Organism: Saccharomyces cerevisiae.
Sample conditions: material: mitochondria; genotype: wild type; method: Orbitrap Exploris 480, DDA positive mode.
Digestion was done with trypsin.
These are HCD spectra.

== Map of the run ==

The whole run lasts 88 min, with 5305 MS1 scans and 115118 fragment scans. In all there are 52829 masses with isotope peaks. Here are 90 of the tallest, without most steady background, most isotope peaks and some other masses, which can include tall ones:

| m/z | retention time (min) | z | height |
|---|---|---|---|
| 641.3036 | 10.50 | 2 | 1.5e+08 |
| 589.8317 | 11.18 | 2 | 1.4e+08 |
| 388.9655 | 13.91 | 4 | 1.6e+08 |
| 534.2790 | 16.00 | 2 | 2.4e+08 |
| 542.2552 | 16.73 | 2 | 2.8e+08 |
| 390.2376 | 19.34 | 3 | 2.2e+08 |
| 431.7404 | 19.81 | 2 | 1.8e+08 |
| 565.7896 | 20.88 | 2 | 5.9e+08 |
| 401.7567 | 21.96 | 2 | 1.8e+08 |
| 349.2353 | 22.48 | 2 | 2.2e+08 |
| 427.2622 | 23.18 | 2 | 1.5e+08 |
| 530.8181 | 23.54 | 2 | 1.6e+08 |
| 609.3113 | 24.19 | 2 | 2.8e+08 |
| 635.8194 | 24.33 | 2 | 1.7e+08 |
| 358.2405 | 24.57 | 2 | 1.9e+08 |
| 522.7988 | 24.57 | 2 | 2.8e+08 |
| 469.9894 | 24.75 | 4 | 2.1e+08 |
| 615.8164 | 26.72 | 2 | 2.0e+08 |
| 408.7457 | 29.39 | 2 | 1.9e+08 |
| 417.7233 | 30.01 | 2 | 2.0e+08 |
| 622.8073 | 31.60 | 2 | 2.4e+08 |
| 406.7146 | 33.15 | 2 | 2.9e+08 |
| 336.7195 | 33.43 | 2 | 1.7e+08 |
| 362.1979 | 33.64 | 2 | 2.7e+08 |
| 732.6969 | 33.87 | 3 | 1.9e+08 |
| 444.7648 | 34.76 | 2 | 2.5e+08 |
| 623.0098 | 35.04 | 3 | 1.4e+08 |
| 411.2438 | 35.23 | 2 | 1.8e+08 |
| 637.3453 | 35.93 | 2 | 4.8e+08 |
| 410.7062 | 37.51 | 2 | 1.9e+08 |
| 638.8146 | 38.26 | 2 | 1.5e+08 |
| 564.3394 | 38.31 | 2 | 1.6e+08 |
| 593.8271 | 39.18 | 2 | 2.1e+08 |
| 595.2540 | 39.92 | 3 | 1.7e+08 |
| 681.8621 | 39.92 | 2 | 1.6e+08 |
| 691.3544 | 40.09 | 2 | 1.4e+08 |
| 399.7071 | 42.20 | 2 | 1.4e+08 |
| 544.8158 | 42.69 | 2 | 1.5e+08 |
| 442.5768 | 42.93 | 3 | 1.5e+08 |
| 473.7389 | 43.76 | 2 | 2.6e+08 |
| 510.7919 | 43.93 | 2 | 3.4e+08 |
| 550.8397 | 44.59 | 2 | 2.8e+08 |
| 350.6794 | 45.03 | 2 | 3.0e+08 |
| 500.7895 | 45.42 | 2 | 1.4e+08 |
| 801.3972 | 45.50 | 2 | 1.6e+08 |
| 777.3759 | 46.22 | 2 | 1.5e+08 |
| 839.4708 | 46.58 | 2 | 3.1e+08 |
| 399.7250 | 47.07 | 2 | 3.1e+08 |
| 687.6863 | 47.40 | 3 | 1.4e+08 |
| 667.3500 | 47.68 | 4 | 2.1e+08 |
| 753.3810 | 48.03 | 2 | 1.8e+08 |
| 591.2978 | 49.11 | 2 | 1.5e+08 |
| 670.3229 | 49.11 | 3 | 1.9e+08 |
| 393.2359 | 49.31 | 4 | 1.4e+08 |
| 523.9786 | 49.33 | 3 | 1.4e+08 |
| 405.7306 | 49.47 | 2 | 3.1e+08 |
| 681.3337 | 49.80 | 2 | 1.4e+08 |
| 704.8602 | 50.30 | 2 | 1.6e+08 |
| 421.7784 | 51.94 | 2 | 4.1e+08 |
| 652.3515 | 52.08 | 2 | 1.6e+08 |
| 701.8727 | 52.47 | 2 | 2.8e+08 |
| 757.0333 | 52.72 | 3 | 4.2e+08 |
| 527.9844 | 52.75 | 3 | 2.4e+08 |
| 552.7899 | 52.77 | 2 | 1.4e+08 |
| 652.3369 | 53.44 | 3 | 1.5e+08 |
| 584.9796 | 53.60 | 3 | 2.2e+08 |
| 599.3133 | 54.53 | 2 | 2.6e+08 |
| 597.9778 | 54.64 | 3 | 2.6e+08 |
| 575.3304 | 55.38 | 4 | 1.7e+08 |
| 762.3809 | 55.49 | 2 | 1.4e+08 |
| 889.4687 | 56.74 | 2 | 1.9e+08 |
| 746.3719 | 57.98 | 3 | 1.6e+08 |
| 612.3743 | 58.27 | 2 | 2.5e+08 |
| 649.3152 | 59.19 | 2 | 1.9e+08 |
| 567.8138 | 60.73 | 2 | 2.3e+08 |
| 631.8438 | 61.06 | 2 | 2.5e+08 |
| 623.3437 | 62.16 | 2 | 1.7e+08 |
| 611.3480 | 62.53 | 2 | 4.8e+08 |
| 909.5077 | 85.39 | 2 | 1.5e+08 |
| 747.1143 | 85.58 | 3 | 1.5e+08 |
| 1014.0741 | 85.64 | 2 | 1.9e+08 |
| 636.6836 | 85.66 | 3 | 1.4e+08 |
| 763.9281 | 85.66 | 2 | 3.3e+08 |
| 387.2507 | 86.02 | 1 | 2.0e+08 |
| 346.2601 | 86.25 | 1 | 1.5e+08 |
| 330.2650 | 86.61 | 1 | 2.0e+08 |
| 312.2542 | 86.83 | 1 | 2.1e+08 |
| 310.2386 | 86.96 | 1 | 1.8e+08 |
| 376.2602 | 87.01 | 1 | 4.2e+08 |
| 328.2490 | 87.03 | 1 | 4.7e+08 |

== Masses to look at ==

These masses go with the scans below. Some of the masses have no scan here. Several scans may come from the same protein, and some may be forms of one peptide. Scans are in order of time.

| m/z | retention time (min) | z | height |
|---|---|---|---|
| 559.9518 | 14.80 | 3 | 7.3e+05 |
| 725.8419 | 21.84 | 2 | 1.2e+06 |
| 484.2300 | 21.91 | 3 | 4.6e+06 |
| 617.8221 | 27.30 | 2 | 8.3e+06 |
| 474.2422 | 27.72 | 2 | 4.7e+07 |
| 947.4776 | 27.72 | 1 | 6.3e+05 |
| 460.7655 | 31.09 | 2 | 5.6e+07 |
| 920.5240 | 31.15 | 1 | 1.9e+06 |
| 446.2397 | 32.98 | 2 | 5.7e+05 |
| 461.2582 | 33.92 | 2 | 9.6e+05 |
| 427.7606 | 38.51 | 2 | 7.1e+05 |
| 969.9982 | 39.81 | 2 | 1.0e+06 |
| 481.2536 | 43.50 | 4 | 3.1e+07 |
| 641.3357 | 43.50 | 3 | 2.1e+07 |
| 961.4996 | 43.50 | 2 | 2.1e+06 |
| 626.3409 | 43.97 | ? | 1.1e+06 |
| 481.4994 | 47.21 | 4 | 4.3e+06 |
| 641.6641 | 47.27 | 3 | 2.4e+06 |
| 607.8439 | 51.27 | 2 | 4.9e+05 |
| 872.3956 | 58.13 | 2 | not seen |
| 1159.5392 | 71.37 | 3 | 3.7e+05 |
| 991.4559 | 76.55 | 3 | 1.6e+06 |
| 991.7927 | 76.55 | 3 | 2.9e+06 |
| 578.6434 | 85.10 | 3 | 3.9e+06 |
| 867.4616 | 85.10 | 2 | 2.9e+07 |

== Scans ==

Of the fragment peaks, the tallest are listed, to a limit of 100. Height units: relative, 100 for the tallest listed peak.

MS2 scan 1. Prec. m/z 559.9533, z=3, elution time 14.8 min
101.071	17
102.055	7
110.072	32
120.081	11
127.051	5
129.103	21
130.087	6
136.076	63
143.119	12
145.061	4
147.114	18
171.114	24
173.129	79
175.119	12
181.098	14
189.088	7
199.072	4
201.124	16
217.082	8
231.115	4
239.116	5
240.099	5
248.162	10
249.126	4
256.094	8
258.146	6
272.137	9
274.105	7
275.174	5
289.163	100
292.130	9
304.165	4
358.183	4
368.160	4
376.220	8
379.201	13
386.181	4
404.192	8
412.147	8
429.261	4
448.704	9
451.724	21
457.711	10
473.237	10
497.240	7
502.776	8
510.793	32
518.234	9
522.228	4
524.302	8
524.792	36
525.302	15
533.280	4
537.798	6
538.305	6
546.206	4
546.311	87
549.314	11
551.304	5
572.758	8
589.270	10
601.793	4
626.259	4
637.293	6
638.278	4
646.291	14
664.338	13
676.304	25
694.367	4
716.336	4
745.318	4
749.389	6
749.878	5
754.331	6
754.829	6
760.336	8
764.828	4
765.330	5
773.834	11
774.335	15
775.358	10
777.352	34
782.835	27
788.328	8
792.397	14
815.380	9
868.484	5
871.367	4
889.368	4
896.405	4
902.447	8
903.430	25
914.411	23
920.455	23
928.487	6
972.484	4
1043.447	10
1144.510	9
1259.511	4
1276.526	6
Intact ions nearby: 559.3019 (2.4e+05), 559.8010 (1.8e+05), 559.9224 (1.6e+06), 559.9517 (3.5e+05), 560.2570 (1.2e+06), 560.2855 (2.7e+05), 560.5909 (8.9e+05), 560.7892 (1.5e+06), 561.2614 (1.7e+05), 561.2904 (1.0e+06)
Peak annotations: y1 at 147.114, y4 at 473.237, y7 at 815.380, y8 at 928.487, y9^2 at 533.280, y10^2 at 601.793, b2 at 292.130, y1-H2O at 129.103, y1-NH3 at 130.087, y13-NH3^2 at 749.389, Imm-Q at 101.071, Imm-E at 102.055, Imm-H at 110.072, Imm-Y at 136.076
Peptide call: YQLAHHIVENPNDK (65%); alternatively other (35%)
From: NADH-cytochrome b5 reductase 2 (MCR1, P36060), if the peptide is right

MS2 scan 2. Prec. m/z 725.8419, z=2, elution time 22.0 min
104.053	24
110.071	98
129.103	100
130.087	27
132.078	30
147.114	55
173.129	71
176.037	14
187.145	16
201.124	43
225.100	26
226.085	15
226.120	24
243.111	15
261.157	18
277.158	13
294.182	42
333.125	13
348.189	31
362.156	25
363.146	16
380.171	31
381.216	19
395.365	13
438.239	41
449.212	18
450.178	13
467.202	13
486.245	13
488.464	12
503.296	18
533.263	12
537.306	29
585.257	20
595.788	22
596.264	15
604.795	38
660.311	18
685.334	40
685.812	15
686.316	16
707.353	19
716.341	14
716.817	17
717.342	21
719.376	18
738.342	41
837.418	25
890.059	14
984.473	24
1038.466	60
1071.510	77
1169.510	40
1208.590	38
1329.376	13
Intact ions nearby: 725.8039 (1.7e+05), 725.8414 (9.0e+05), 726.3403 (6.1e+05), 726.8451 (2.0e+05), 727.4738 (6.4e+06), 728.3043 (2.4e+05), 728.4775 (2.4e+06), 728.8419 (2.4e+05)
Peak annotations: y1 at 147.114, y2 at 261.157, y3 at 348.189, y6 at 738.342, y7 at 837.418, y8 at 984.473, y9 at 1071.510, y10 at 1208.590, y10^2 at 604.795, b2 at 243.111, b3 at 380.171, b4 at 467.202, y1-H2O at 129.103, y1-NH3 at 130.087, y10-H2O^2 at 595.788, y11-NH3^2 at 660.311, b2-H2O at 225.100, b2-NH3 at 226.085, b3-H2O at 362.156, b3-NH3 at 363.146, b4-NH3 at 450.178, b5-H2O at 596.264, precursor-NH3^2 at 717.342, Imm-H at 110.071
Peptide call: NQHSFVFNESNK (99%)
From: NADH-cytochrome b5 reductase 2 (MCR1, P36060)

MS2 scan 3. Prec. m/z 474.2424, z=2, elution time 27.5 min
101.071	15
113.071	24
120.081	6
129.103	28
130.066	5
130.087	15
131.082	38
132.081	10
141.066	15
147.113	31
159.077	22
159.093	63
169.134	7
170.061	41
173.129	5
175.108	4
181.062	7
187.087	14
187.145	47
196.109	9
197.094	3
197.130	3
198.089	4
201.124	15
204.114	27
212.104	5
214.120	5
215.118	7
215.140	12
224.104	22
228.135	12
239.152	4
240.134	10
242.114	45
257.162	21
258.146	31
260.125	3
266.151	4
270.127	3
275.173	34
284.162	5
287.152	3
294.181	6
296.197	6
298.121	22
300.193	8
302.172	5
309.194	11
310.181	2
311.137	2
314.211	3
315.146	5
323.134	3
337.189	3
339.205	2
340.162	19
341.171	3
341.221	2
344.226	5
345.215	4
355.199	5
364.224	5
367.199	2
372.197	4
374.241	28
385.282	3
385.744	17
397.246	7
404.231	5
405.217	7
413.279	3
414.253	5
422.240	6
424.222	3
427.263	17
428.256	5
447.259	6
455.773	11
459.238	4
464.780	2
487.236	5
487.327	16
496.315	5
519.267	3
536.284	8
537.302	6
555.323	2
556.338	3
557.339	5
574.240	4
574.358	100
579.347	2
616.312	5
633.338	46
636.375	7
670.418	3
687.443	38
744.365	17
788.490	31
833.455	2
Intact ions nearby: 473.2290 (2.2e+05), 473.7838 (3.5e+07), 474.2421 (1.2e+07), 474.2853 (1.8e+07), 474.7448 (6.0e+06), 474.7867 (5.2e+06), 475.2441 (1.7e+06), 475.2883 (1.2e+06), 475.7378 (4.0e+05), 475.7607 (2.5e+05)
Peak annotations: y1 at 147.113, y2 at 294.181, y3 at 422.240, y4 at 536.284, y5 at 633.338, b2 at 315.146, y1-H2O at 129.103, y1-NH3 at 130.087, y3-H2O at 404.231, y3-NH3 at 405.217, y5-NH3 at 616.312, y6-NH3 at 744.365, b2-NH3 at 298.121, a2 at 287.152, Imm-Q at 101.071, Imm-F at 120.081, Imm-W at 159.093
Peptide call: WQPNQFK (99%)
From: NADH-cytochrome b5 reductase 2 (MCR1, P36060)
Likely also present: GTTLSLVQK/2 at m/z 473.78, with b2 at 159.077, b3 at 260.125, y2 at 275.173, y3 at 374.241, y4 at 487.327, y5 at 574.358, y6 at 687.443, y7 at 788.490

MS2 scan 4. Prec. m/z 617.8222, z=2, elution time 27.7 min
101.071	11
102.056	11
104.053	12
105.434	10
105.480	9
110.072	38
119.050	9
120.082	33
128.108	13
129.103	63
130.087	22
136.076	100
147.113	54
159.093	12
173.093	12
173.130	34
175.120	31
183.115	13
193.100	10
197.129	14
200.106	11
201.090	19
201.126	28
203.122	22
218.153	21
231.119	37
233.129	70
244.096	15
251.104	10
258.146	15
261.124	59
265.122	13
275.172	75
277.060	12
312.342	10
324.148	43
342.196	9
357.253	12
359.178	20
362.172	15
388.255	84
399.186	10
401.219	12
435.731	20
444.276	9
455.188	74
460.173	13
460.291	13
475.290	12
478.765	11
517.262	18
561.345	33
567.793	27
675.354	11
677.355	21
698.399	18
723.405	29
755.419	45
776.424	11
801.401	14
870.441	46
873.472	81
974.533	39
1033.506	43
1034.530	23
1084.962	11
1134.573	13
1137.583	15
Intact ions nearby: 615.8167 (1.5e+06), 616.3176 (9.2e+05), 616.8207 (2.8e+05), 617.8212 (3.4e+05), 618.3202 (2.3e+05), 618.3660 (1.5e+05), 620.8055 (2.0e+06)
Peak annotations: y1 at 147.113, y2 at 275.172, y4 at 475.290, y6 at 677.355, y7 at 776.424, y8 at 873.472, y9 at 974.533, y10 at 1137.583, b2 at 261.124, b3 at 362.172, y1-H2O at 129.103, y1-NH3 at 130.087, y2-NH3 at 258.146, y9-H2O^2 at 478.765, a2 at 233.129, int PVSD at 399.186, Imm-Q at 101.071, Imm-Y at 136.076
Peptide call: PYTPVSDLSQK (99%)
From: NADH-cytochrome b5 reductase 2 (MCR1, P36060)

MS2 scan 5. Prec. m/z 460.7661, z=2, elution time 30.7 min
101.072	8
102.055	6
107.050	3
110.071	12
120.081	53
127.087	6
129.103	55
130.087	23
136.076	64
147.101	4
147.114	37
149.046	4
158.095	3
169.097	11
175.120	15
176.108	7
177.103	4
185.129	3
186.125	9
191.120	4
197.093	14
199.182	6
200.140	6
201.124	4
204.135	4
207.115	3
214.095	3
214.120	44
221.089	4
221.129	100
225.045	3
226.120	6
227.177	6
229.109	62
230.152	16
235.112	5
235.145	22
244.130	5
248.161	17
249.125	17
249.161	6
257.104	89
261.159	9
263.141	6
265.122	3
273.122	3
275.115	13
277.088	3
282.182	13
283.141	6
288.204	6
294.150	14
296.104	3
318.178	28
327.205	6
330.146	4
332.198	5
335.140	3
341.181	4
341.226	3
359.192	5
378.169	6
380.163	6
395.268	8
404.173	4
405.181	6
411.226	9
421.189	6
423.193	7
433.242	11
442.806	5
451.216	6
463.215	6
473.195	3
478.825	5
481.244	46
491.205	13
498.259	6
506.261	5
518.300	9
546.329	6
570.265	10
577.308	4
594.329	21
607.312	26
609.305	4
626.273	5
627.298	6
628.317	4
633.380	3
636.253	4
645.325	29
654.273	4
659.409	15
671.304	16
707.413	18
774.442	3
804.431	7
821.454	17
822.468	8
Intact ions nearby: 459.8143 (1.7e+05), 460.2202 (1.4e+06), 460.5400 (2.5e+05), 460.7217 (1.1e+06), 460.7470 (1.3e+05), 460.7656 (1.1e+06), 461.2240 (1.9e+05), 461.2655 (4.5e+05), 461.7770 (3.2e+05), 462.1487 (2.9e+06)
Peak annotations: y1 at 147.114, y2 at 261.159, y3 at 318.178, y4 at 481.244, y5 at 594.329, y6 at 707.413, y7 at 821.454, b2 at 214.120, b3 at 327.205, y1-H2O at 129.103, y1-NH3 at 130.087, y2-NH3 at 244.130, y7-NH3 at 804.431, b2-NH3 at 197.093, a2 at 186.125, Imm-Y at 136.076
Peptide call: VNLLYGNK (99%)
From: NADH-cytochrome b5 reductase 2 (MCR1, P36060)

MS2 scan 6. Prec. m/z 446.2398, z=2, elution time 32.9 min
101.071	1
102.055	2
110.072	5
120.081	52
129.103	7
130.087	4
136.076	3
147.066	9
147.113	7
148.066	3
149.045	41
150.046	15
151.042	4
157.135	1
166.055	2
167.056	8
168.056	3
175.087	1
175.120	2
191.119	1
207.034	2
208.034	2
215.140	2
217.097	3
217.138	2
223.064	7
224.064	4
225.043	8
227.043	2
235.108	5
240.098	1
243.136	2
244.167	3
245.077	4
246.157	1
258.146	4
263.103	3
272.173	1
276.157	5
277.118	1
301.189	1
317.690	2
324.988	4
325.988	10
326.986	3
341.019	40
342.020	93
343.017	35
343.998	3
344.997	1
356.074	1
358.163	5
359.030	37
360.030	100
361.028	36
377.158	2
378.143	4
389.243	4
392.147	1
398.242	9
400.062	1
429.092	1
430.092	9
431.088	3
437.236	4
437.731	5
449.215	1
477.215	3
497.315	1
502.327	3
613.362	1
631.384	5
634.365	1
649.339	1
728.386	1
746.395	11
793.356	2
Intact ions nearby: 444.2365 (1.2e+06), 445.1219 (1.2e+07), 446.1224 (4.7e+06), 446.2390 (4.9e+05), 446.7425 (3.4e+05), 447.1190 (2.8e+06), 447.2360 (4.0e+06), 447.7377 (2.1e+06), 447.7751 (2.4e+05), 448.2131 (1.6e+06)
Peak annotations: y1 at 147.113, y2 at 244.167, y3 at 301.189, y4 at 398.242, y5 at 497.315, y6 at 634.365, y6^2 at 317.690, y1-H2O at 129.103, y1-NH3 at 130.087, y7-NH3 at 746.395, b2-H2O at 240.098, b3-H2O at 377.158, b3-NH3 at 378.143, b4-NH3 at 477.215, a1 at 101.071, precursor-H2O^2 at 437.236, precursor-NH3^2 at 437.731, Imm-E at 102.055, Imm-H at 110.072
Peptide call: QEHVPGPK (85%); alternatively other (15%)
From: NADH-cytochrome b5 reductase 2 (MCR1, P36060)

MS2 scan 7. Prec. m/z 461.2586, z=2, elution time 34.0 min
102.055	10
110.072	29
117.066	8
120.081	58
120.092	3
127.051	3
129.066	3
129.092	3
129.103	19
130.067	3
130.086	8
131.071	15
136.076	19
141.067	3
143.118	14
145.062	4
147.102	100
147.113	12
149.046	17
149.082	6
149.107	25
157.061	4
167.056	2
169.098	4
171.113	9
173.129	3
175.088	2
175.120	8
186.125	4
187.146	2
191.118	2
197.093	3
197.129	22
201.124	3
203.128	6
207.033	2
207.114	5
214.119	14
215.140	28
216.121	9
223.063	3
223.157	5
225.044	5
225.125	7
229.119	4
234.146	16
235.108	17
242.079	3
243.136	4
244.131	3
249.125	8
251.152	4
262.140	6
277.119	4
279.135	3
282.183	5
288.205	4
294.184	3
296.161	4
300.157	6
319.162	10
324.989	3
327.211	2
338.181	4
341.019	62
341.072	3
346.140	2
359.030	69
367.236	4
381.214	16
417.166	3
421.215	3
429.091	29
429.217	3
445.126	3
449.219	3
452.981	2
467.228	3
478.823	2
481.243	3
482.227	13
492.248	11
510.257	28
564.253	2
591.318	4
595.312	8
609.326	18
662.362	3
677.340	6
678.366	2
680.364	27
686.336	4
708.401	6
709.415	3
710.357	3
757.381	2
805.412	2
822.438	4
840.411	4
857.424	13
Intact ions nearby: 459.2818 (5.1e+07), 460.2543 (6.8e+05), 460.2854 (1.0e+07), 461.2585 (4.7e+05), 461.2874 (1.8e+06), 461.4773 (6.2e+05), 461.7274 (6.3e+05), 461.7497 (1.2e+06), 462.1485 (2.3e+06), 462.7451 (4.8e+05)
Relative to scan 5, the neutral mass is about 0.99 Da heavier. Recurring here: scan 5's b2 and y1. Moved by the same mass: that scan's y2 to 262.140, y3 to 319.162, y4 to 482.227, y5 to 595.312, y6 to 708.401.
Peak annotations: y1 at 147.113, y2 at 262.140, y3 at 319.162, y4 at 482.227, y5 at 595.312, y6 at 708.401, y7 at 822.438, b2 at 214.119, y1-H2O at 129.103, y1-NH3 at 130.086, y2-H2O at 244.131, y7-NH3 at 805.412, b2-NH3 at 197.093, a2 at 186.125, Imm-Y at 136.076
Peptide call: VNLLYGN(+0.98)K (90%)
From: NADH-cytochrome b5 reductase 2 (MCR1, P36060)

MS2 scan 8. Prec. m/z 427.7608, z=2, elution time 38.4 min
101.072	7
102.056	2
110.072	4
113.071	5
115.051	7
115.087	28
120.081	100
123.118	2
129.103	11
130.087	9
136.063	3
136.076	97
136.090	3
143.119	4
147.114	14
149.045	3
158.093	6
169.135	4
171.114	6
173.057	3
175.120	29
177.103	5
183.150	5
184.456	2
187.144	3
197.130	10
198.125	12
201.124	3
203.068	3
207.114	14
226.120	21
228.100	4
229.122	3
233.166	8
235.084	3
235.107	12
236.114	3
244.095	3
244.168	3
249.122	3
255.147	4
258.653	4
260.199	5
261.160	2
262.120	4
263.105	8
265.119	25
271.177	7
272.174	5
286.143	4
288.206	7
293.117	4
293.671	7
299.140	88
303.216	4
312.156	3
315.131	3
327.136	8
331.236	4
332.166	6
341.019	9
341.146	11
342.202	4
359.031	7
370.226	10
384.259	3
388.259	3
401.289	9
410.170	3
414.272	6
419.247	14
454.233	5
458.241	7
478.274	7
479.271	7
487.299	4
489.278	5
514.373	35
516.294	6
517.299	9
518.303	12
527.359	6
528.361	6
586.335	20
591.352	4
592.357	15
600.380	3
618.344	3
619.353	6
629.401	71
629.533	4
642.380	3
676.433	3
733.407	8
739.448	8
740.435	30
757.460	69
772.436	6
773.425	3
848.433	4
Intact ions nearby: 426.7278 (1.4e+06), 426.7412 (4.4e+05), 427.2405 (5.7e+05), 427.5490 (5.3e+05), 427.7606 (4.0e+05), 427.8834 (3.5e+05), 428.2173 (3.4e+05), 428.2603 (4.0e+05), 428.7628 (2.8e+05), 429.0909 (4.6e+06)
Peak annotations: y1 at 175.120, y2 at 288.206, y3 at 401.289, y4 at 514.373, y5 at 629.401, y6 at 757.460, b2 at 226.120, b3 at 341.146, b4 at 454.233, y1-NH3 at 158.093, y2-NH3 at 271.177, y3-NH3 at 384.259, y6-H2O at 739.448, y6-NH3 at 740.435, y6-H2O^2 at 370.226, a2 at 198.125, precursor-NH3^2 at 419.247, int DIL at 342.202, Imm-Q at 101.072
Peptide call: PQDILLR (99%)
From: NADH-cytochrome b5 reductase 2 (MCR1, P36060)

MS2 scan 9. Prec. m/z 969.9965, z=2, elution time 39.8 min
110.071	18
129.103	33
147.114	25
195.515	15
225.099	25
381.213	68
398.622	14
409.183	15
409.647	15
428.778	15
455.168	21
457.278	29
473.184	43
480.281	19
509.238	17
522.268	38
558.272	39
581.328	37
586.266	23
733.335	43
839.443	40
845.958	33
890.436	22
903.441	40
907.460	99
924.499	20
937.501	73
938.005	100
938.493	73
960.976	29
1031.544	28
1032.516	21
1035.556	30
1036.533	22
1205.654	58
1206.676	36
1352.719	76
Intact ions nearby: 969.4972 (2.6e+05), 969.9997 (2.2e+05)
Peak annotations: y1 at 147.114, y3 at 381.213, y4 at 480.281, y5 at 581.328, y8 at 907.460, y9 at 1035.556, y11 at 1205.654, y12 at 1352.719, b4 at 473.184, b5 at 586.266, b6 at 733.335, b8 at 903.441, b9 at 1031.544, y1-H2O at 129.103, y8-NH3 at 890.436, b4-CH4SO at 409.183, b4-H2O at 455.168, b5-CH4SO at 522.268, b8-CH4SO at 839.443, a5 at 558.272, precursor-CH4SO^2 at 937.501, precursor-NH3^2 at 960.976, int SH at 225.099, Imm-H at 110.071, precursor-CH4SO^2 13C at 938.005
Peptide call: M(+15.99)TSHLFGLKPNDTVSFK selected as M+1 (99%)
From: NADH-cytochrome b5 reductase 2 (MCR1, P36060)

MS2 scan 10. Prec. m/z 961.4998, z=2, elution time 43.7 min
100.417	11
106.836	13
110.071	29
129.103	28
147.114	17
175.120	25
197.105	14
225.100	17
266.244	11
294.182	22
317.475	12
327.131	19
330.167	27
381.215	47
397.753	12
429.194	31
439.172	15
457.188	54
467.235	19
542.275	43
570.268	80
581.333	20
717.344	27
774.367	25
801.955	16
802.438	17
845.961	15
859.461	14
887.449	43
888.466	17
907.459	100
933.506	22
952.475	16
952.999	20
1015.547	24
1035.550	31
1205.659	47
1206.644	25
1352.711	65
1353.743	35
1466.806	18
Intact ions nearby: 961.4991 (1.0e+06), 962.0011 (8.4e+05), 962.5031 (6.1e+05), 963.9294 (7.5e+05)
Peak annotations: y1 at 147.114, y2 at 294.182, y3 at 381.215, y5 at 581.333, y8 at 907.459, y9 at 1035.550, y11 at 1205.659, y12 at 1352.711, b4 at 457.188, b5 at 570.268, b6 at 717.344, b7 at 774.367, b8 at 887.449, b9 at 1015.547, y1-H2O at 129.103, b4-H2O at 439.172, a4 at 429.194, a5 at 542.275, precursor-NH3^2 at 952.999, int SH-CO at 197.105, int SH at 225.100, int PND at 327.131, Imm-H at 110.071
Peptide call: MTSHLFGLKPNDTVSFK (99%)
From: NADH-cytochrome b5 reductase 2 (MCR1, P36060)

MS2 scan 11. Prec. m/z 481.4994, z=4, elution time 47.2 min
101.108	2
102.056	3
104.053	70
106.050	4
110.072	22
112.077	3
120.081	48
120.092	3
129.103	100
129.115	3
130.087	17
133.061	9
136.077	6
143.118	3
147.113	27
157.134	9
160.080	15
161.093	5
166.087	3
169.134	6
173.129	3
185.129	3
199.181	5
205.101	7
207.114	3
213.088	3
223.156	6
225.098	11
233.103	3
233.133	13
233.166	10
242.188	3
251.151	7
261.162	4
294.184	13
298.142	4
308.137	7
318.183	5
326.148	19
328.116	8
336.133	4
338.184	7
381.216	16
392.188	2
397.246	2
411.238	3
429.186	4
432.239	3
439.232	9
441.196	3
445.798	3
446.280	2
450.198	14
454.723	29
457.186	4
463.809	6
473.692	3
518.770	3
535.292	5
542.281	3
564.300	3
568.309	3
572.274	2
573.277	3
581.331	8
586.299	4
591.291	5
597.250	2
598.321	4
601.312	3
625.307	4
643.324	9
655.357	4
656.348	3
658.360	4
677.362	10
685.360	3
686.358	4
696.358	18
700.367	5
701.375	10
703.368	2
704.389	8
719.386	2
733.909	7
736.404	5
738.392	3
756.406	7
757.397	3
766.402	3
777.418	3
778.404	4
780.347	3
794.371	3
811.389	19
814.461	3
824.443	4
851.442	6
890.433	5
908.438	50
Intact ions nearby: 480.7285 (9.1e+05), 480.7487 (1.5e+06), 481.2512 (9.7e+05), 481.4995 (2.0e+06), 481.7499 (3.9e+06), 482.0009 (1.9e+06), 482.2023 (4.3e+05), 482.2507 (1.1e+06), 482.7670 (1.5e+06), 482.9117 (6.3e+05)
Relative to scan 10, the neutral mass is about 0.98 Da heavier. The peaks in common include that scan's b4, y1, y2, y3 and y5. Moved by the same mass: scan 10's y8 to 908.438.
Peak annotations: y1 at 147.113, y2 at 294.184, y3 at 381.216, y5 at 581.331, y6 at 696.358, y7 at 811.389, y8 at 908.438, y8^2 at 454.723, y9^2 at 518.770, y12^2 at 677.362, y13^2 at 733.909, y14^3 at 535.292, y15^3 at 564.300, b4 at 457.186, y1-H2O at 129.103, y1-NH3 at 130.087, y7-NH3 at 794.371, y8-H2O at 890.433, a2 at 205.101, int PN(+0.98) at 213.088, int HL-CO at 223.156, int SH at 225.098, int LF-CO at 233.166, int LK at 242.188, int HL at 251.151, int LF at 261.162, int TSH-H2O at 308.137, int LFG at 318.183, int TSH at 326.148, int PN(+0.98)D at 328.116, int SHL at 338.184, int TSHL at 439.232, int FGLK at 446.280, Imm-K at 101.108, Imm-M at 104.053, Imm-H at 110.072, Imm-F at 120.081
Peptide call: MTSHLFGLKPN(+0.98)DTVSFK (99%)
From: NADH-cytochrome b5 reductase 2 (MCR1, P36060)

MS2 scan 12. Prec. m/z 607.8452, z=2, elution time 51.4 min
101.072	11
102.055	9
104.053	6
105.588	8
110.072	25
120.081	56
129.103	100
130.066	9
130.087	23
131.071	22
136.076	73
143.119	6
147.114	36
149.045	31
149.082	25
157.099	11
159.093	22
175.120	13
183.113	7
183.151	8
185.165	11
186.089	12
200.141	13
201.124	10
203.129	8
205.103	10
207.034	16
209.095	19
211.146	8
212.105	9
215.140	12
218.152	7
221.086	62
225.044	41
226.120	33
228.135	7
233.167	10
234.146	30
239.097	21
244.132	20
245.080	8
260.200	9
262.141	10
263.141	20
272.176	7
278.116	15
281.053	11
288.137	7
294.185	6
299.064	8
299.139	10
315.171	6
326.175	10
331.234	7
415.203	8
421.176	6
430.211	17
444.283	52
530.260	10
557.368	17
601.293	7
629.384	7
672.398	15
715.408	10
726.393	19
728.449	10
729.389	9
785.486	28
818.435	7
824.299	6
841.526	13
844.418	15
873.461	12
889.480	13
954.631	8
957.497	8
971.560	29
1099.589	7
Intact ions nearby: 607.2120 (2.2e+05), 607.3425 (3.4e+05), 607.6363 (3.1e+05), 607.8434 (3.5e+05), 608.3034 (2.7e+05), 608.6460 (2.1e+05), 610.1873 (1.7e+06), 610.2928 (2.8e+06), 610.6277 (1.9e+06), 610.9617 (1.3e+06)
Peak annotations: y1 at 147.114, y2 at 234.146, y4 at 444.283, y5 at 557.368, y6 at 672.398, y7 at 785.486, y8 at 971.560, b2 at 244.132, b3 at 430.211, y1-H2O at 129.103, y1-NH3 at 130.087, b2-H2O at 226.120, int DLP at 326.175, int WID at 415.203, Imm-W at 159.093
Peptide call: DKWIDLPISK (99%)
From: NADH-cytochrome b5 reductase 2 (MCR1, P36060)

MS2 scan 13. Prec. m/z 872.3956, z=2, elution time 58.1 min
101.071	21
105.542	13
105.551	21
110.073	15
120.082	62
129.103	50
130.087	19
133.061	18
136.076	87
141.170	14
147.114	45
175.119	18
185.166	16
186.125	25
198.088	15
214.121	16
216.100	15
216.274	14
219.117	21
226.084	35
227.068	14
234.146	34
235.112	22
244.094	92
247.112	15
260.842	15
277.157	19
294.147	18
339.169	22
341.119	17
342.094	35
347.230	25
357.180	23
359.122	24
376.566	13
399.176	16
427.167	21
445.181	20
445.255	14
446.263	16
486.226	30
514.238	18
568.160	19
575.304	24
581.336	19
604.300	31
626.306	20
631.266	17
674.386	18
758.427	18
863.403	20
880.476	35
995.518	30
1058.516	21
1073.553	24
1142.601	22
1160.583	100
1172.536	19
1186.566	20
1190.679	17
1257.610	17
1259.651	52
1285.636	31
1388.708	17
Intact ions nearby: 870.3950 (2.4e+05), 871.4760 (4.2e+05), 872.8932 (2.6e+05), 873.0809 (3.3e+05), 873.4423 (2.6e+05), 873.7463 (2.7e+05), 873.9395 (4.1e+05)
Peak annotations: y1 at 147.114, y2 at 234.146, y3 at 347.230, y5 at 581.336, y8 at 880.476, y9 at 995.518, y11 at 1257.610, b2 at 244.094, b3 at 359.122, y1-H2O at 129.103, y1-NH3 at 130.087, b2-H2O at 226.084, b2-NH3 at 227.068, b3-NH3 at 342.094, a1 at 101.071, a2 at 216.100, Imm-F at 120.082
Peptide call: QDDQDFDGEISFISK (99%)
From: NADH-cytochrome b5 reductase 2 (MCR1, P36060)
Likely also present: ENLEVSGENVVEADLK/2 at m/z 872.94, with b3 at 357.180, y4 at 446.263, b4 at 486.226, y5 at 575.304, y10 at 1073.553, y11 at 1160.583, y12 at 1259.651

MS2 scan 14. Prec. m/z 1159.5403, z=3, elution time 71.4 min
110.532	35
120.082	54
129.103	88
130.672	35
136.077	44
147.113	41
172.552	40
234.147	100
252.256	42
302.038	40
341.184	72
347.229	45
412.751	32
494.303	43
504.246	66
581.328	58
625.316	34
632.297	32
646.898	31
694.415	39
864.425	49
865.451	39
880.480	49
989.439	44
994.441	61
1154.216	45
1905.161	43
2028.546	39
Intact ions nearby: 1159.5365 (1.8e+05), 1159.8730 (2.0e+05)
Peak annotations: y1 at 147.113, y2 at 234.147, y3 at 347.229, y4 at 494.303, y5 at 581.328, y6 at 694.415, y8 at 880.480, b4 at 504.246, b7 at 864.425, y1-H2O at 129.103, int PDK at 341.184, Imm-F at 120.082, Imm-Y at 136.077
Peptide call: YPDKFNVTYFVDDKQDDQDFDGEISFISK selected as M+1 (85%); alternatively other (15%)
From: NADH-cytochrome b5 reductase 2 (MCR1, P36060)

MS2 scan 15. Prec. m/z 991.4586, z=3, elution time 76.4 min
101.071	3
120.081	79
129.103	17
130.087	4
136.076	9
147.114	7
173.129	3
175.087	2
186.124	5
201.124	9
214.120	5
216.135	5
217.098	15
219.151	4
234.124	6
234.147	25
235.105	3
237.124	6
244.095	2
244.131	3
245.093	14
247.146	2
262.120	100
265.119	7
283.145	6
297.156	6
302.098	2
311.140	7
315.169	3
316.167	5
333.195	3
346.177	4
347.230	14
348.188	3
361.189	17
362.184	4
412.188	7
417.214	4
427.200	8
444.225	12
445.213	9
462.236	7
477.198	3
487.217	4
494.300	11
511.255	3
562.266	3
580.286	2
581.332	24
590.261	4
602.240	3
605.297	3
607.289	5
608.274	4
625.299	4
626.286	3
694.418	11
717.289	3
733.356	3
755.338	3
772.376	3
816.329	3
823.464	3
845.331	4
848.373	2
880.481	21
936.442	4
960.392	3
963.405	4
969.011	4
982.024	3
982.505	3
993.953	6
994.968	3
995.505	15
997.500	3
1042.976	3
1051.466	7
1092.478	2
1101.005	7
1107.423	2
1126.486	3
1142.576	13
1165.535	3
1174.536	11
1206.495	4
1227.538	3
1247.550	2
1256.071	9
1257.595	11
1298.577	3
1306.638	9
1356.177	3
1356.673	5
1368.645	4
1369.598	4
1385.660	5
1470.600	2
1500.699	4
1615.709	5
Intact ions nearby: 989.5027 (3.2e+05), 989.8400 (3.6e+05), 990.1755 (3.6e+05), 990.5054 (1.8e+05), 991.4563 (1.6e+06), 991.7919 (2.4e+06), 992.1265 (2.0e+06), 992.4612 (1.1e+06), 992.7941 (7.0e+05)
Against scan 13, the neutral mass is about 1228.58 Da heavier. Recurring here: that scan's y1, y2, y3, y5, y8, y9 and y11.
Peak annotations: y1 at 147.114, y2 at 234.147, y3 at 347.230, y4 at 494.300, y5 at 581.332, y6 at 694.418, y7 at 823.464, y8 at 880.481, y9 at 995.505, y10 at 1142.576, y11 at 1257.595, y12 at 1385.660, y13 at 1500.699, y14 at 1615.709, y16^2 at 936.442, y17^2 at 993.953, y18^2 at 1051.466, y19^2 at 1101.005, y20^2 at 1174.536, y21^2 at 1256.071, b2 at 262.120, b3 at 361.189, b4 at 462.236, b5 at 625.299, b6 at 772.376, y1-H2O at 129.103, y1-NH3 at 130.087, y2-H2O at 216.135, y12-NH3 at 1368.645, y19-NH3^2 at 1092.478, y20-H2O^2 at 1165.535, y21-NH3^2 at 1247.550, b2-NH3 at 245.093, b4-H2O at 444.225, b4-NH3 at 445.213, b5-H2O at 607.289, b5-NH3 at 608.274, b6-NH3 at 755.338, a2 at 234.124, a3 at 333.195, int VT-CO at 173.129, int NV-CO at 186.124, int VT at 201.124, int NV at 214.120, int FV-CO at 219.151, int TY-CO at 237.124, int QD at 244.095, int DK at 244.131, int FV at 247.146, int TY at 265.119, int YF-CO at 283.145, int NVT-H2O at 297.156, int DGE at 302.098, int YF at 311.140, int NVT at 315.169, int TYF at 412.188, int FVDD at 477.198, int DDKQ at 487.217, int VTYF at 511.255, Imm-Q at 101.071, Imm-F at 120.081, Imm-Y at 136.076
Peptide call: FNVTYFVDDKQDDQDFDGEISFISK (99%)
From: NADH-cytochrome b5 reductase 2 (MCR1, P36060)

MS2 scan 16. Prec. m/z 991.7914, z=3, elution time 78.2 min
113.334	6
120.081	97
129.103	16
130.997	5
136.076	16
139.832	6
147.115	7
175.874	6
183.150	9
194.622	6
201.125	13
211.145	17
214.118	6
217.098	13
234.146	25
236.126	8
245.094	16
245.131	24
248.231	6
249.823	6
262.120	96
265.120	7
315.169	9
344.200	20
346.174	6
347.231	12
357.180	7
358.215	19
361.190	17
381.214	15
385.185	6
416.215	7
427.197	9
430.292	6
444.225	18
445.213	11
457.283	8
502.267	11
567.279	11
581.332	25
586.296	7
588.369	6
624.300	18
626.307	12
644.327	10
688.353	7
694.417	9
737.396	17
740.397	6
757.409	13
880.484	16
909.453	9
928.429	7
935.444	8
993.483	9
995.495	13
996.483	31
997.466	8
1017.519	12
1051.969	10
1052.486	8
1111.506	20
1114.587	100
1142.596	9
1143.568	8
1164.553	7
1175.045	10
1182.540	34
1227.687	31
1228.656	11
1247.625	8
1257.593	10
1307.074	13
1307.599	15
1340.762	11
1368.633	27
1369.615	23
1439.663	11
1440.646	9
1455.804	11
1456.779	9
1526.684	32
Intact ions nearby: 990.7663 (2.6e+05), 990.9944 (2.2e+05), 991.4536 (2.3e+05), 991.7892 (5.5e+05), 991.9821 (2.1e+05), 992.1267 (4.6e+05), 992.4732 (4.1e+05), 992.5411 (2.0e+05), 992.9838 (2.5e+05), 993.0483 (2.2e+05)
Peak annotations: y1 at 147.115, y2 at 234.146, y3 at 347.231, y5 at 581.332, y6 at 694.417, y8 at 880.484, y9 at 995.495, y10 at 1142.596, y11 at 1257.593, y18^2 at 1051.969, y20^2 at 1175.045, y22^2 at 1307.074, b2 at 262.120, b3 at 361.190, y1-H2O at 129.103, y12-NH3 at 1368.633, y16-NH3^2 at 928.429, b2-NH3 at 245.094, b4-H2O at 444.225, b4-NH3 at 445.213, int NVT at 315.169, Imm-F at 120.081, Imm-Y at 136.076
Peptide call: FNVTYFVDDKQ(+0.98)DDQDFDGEISFISK (35%); alternatively FNVTYFVDDKQDDQDFDGEISFISK selected as M+1 (30%); alternatively FNVTYFVDDKQDDQ(+0.98)DFDGEISFISK (30%)
From: NADH-cytochrome b5 reductase 2 (MCR1, P36060)

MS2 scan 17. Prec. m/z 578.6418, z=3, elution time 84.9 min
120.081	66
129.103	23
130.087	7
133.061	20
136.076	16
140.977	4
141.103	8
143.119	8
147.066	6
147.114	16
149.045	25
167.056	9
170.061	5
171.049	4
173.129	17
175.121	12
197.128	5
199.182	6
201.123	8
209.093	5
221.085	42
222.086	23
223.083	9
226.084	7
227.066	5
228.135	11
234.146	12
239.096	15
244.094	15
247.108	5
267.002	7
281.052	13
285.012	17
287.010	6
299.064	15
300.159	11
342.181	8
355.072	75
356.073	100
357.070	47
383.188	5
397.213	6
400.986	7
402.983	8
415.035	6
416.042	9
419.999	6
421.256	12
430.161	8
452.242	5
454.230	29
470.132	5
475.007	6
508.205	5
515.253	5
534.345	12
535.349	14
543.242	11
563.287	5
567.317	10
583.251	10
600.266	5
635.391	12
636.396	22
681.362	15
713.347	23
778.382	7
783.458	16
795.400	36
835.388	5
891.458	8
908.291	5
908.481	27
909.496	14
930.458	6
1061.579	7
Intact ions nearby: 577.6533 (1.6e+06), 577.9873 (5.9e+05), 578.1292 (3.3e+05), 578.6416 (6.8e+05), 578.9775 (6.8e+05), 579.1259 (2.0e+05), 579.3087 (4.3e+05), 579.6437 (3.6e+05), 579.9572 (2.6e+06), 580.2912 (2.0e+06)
Peak annotations: y1 at 147.114, y2 at 234.146, y3 at 397.213, y4 at 454.230, y5 at 567.317, y6 at 681.362, y7 at 795.400, y8 at 908.481, b2 at 244.094, b4 at 430.161, b5 at 543.242, b7 at 713.347, y1-H2O at 129.103, y1-NH3 at 130.087, y7-NH3 at 778.382, y8-NH3 at 891.458, y10-NH3 at 1061.579, b2-H2O at 226.084, b2-NH3 at 227.066, a5 at 515.253, int GEL at 300.159, int LNN at 342.181, Imm-Y at 136.076
Peptide call: DQGELIGILNNLGYSK (99%)
From: NADH-cytochrome b5 reductase 2 (MCR1, P36060)

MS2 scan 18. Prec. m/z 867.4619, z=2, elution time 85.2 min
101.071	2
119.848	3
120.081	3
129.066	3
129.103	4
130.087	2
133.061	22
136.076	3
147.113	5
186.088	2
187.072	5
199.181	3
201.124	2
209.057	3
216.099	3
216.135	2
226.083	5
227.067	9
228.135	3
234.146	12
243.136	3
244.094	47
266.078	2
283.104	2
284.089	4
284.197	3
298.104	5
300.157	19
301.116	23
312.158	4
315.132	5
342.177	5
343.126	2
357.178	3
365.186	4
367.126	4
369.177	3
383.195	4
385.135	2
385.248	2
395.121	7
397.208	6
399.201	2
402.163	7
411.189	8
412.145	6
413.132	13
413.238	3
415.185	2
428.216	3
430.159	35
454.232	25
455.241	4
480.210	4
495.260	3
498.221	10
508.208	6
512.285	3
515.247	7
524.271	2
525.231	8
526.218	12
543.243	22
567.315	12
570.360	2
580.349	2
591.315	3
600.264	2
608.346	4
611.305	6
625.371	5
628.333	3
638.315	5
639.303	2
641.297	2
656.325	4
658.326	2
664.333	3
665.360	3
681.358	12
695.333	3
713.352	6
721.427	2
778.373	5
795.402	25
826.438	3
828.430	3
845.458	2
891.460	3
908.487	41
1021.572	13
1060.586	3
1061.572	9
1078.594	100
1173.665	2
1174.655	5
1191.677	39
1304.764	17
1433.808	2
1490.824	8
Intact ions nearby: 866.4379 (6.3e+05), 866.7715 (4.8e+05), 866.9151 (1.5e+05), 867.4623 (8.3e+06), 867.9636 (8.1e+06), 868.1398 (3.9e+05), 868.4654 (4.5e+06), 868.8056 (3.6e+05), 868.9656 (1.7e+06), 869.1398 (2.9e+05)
The same neutral mass as scan 17, at another charge and at about the same time. Shared peaks include that scan's y1, y2, y3, y4, y5, y6, y7 and y8.
Peak annotations: y1 at 147.113, y2 at 234.146, y3 at 397.208, y4 at 454.232, y5 at 567.315, y6 at 681.358, y7 at 795.402, y8 at 908.487, y9 at 1021.572, y10 at 1078.594, y11 at 1191.677, y12 at 1304.764, y13 at 1433.808, y14 at 1490.824, b2 at 244.094, b3 at 301.116, b4 at 430.159, b5 at 543.243, b6 at 656.325, b7 at 713.352, b8 at 826.438, y1-H2O at 129.103, y1-NH3 at 130.087, y2-H2O at 216.135, y6-NH3 at 664.333, y7-NH3 at 778.373, y8-NH3 at 891.460, y10-H2O at 1060.586, y10-NH3 at 1061.572, y11-H2O at 1173.665, y11-NH3 at 1174.655, b2-H2O at 226.083, b2-NH3 at 227.067, b3-H2O at 283.104, b3-NH3 at 284.089, b4-H2O at 412.145, b4-NH3 at 413.132, b5-H2O at 525.231, b5-NH3 at 526.218, b6-H2O at 638.315, b6-NH3 at 639.303, b7-H2O at 695.333, a2 at 216.099, a4 at 402.163, a5 at 515.247, a6 at 628.333, int QG at 186.088, int GE at 187.072, int LN at 228.135, int EL at 243.136, int LIG at 284.197, int GEL at 300.157, int QGE at 315.132, int LNN at 342.177, int NNLG at 399.201, int GELI at 413.238, int QGEL at 428.216, Imm-Q at 101.071, Imm-Y at 136.076
Peptide call: DQGELIGILNNLGYSK (99%)
From: NADH-cytochrome b5 reductase 2 (MCR1, P36060)

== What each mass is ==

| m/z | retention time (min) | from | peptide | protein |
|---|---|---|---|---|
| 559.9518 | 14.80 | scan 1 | YQLAHHIVENPNDK (uncertain) | MCR1, if the peptide is right |
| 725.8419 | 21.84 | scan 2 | NQHSFVFNESNK | MCR1 |
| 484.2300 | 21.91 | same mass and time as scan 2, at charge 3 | NQHSFVFNESNK | MCR1 |
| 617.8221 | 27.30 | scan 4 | PYTPVSDLSQK | MCR1 |
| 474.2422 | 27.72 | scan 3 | WQPNQFK | MCR1 |
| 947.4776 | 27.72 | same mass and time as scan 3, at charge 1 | WQPNQFK | MCR1 |
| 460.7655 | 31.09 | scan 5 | VNLLYGNK | MCR1 |
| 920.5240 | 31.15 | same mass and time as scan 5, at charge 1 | VNLLYGNK | MCR1 |
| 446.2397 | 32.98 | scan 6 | QEHVPGPK | MCR1 |
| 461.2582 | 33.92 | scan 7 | VNLLYGN(+0.98)K | MCR1 |
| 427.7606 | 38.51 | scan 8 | PQDILLR | MCR1 |
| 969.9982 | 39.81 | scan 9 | M(+15.99)TSHLFGLKPNDTVSFK selected as M+1 | MCR1 |
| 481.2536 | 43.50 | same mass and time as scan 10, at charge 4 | MTSHLFGLKPNDTVSFK | MCR1 |
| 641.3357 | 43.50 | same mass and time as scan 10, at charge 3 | MTSHLFGLKPNDTVSFK | MCR1 |
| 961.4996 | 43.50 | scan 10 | MTSHLFGLKPNDTVSFK | MCR1 |
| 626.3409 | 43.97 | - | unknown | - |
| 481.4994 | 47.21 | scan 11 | MTSHLFGLKPN(+0.98)DTVSFK | MCR1 |
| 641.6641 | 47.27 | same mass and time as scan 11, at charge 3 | MTSHLFGLKPN(+0.98)DTVSFK | MCR1 |
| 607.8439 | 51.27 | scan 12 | DKWIDLPISK | MCR1 |
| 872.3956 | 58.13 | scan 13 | QDDQDFDGEISFISK | MCR1 |
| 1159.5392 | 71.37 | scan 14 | YPDKFNVTYFVDDKQDDQDFDGEISFISK selected as M+1 | MCR1 |
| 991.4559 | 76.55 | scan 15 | FNVTYFVDDKQDDQDFDGEISFISK | MCR1 |
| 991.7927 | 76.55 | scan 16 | FNVTYFVDDKQ(+0.98)DDQDFDGEISFISK (modification uncertain) | MCR1 |
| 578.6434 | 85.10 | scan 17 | DQGELIGILNNLGYSK | MCR1 |
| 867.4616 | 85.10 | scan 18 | DQGELIGILNNLGYSK | MCR1 |

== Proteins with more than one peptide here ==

- Scans 2, 3, 4, 5, 6, 7, 8, 9, 10, 11, 12, 13, 14, 15, 16, 17 and 18: 12 peptides of NADH-cytochrome b5 reductase 2 (MCR1, P36060). These scans cover residues 34-45, 51-60, 105-115, 130-146, 154-160, 191-198, 200-206, 216-244, 248-255 and 281-296 of its 302 residues. Scan 1 may belong here too.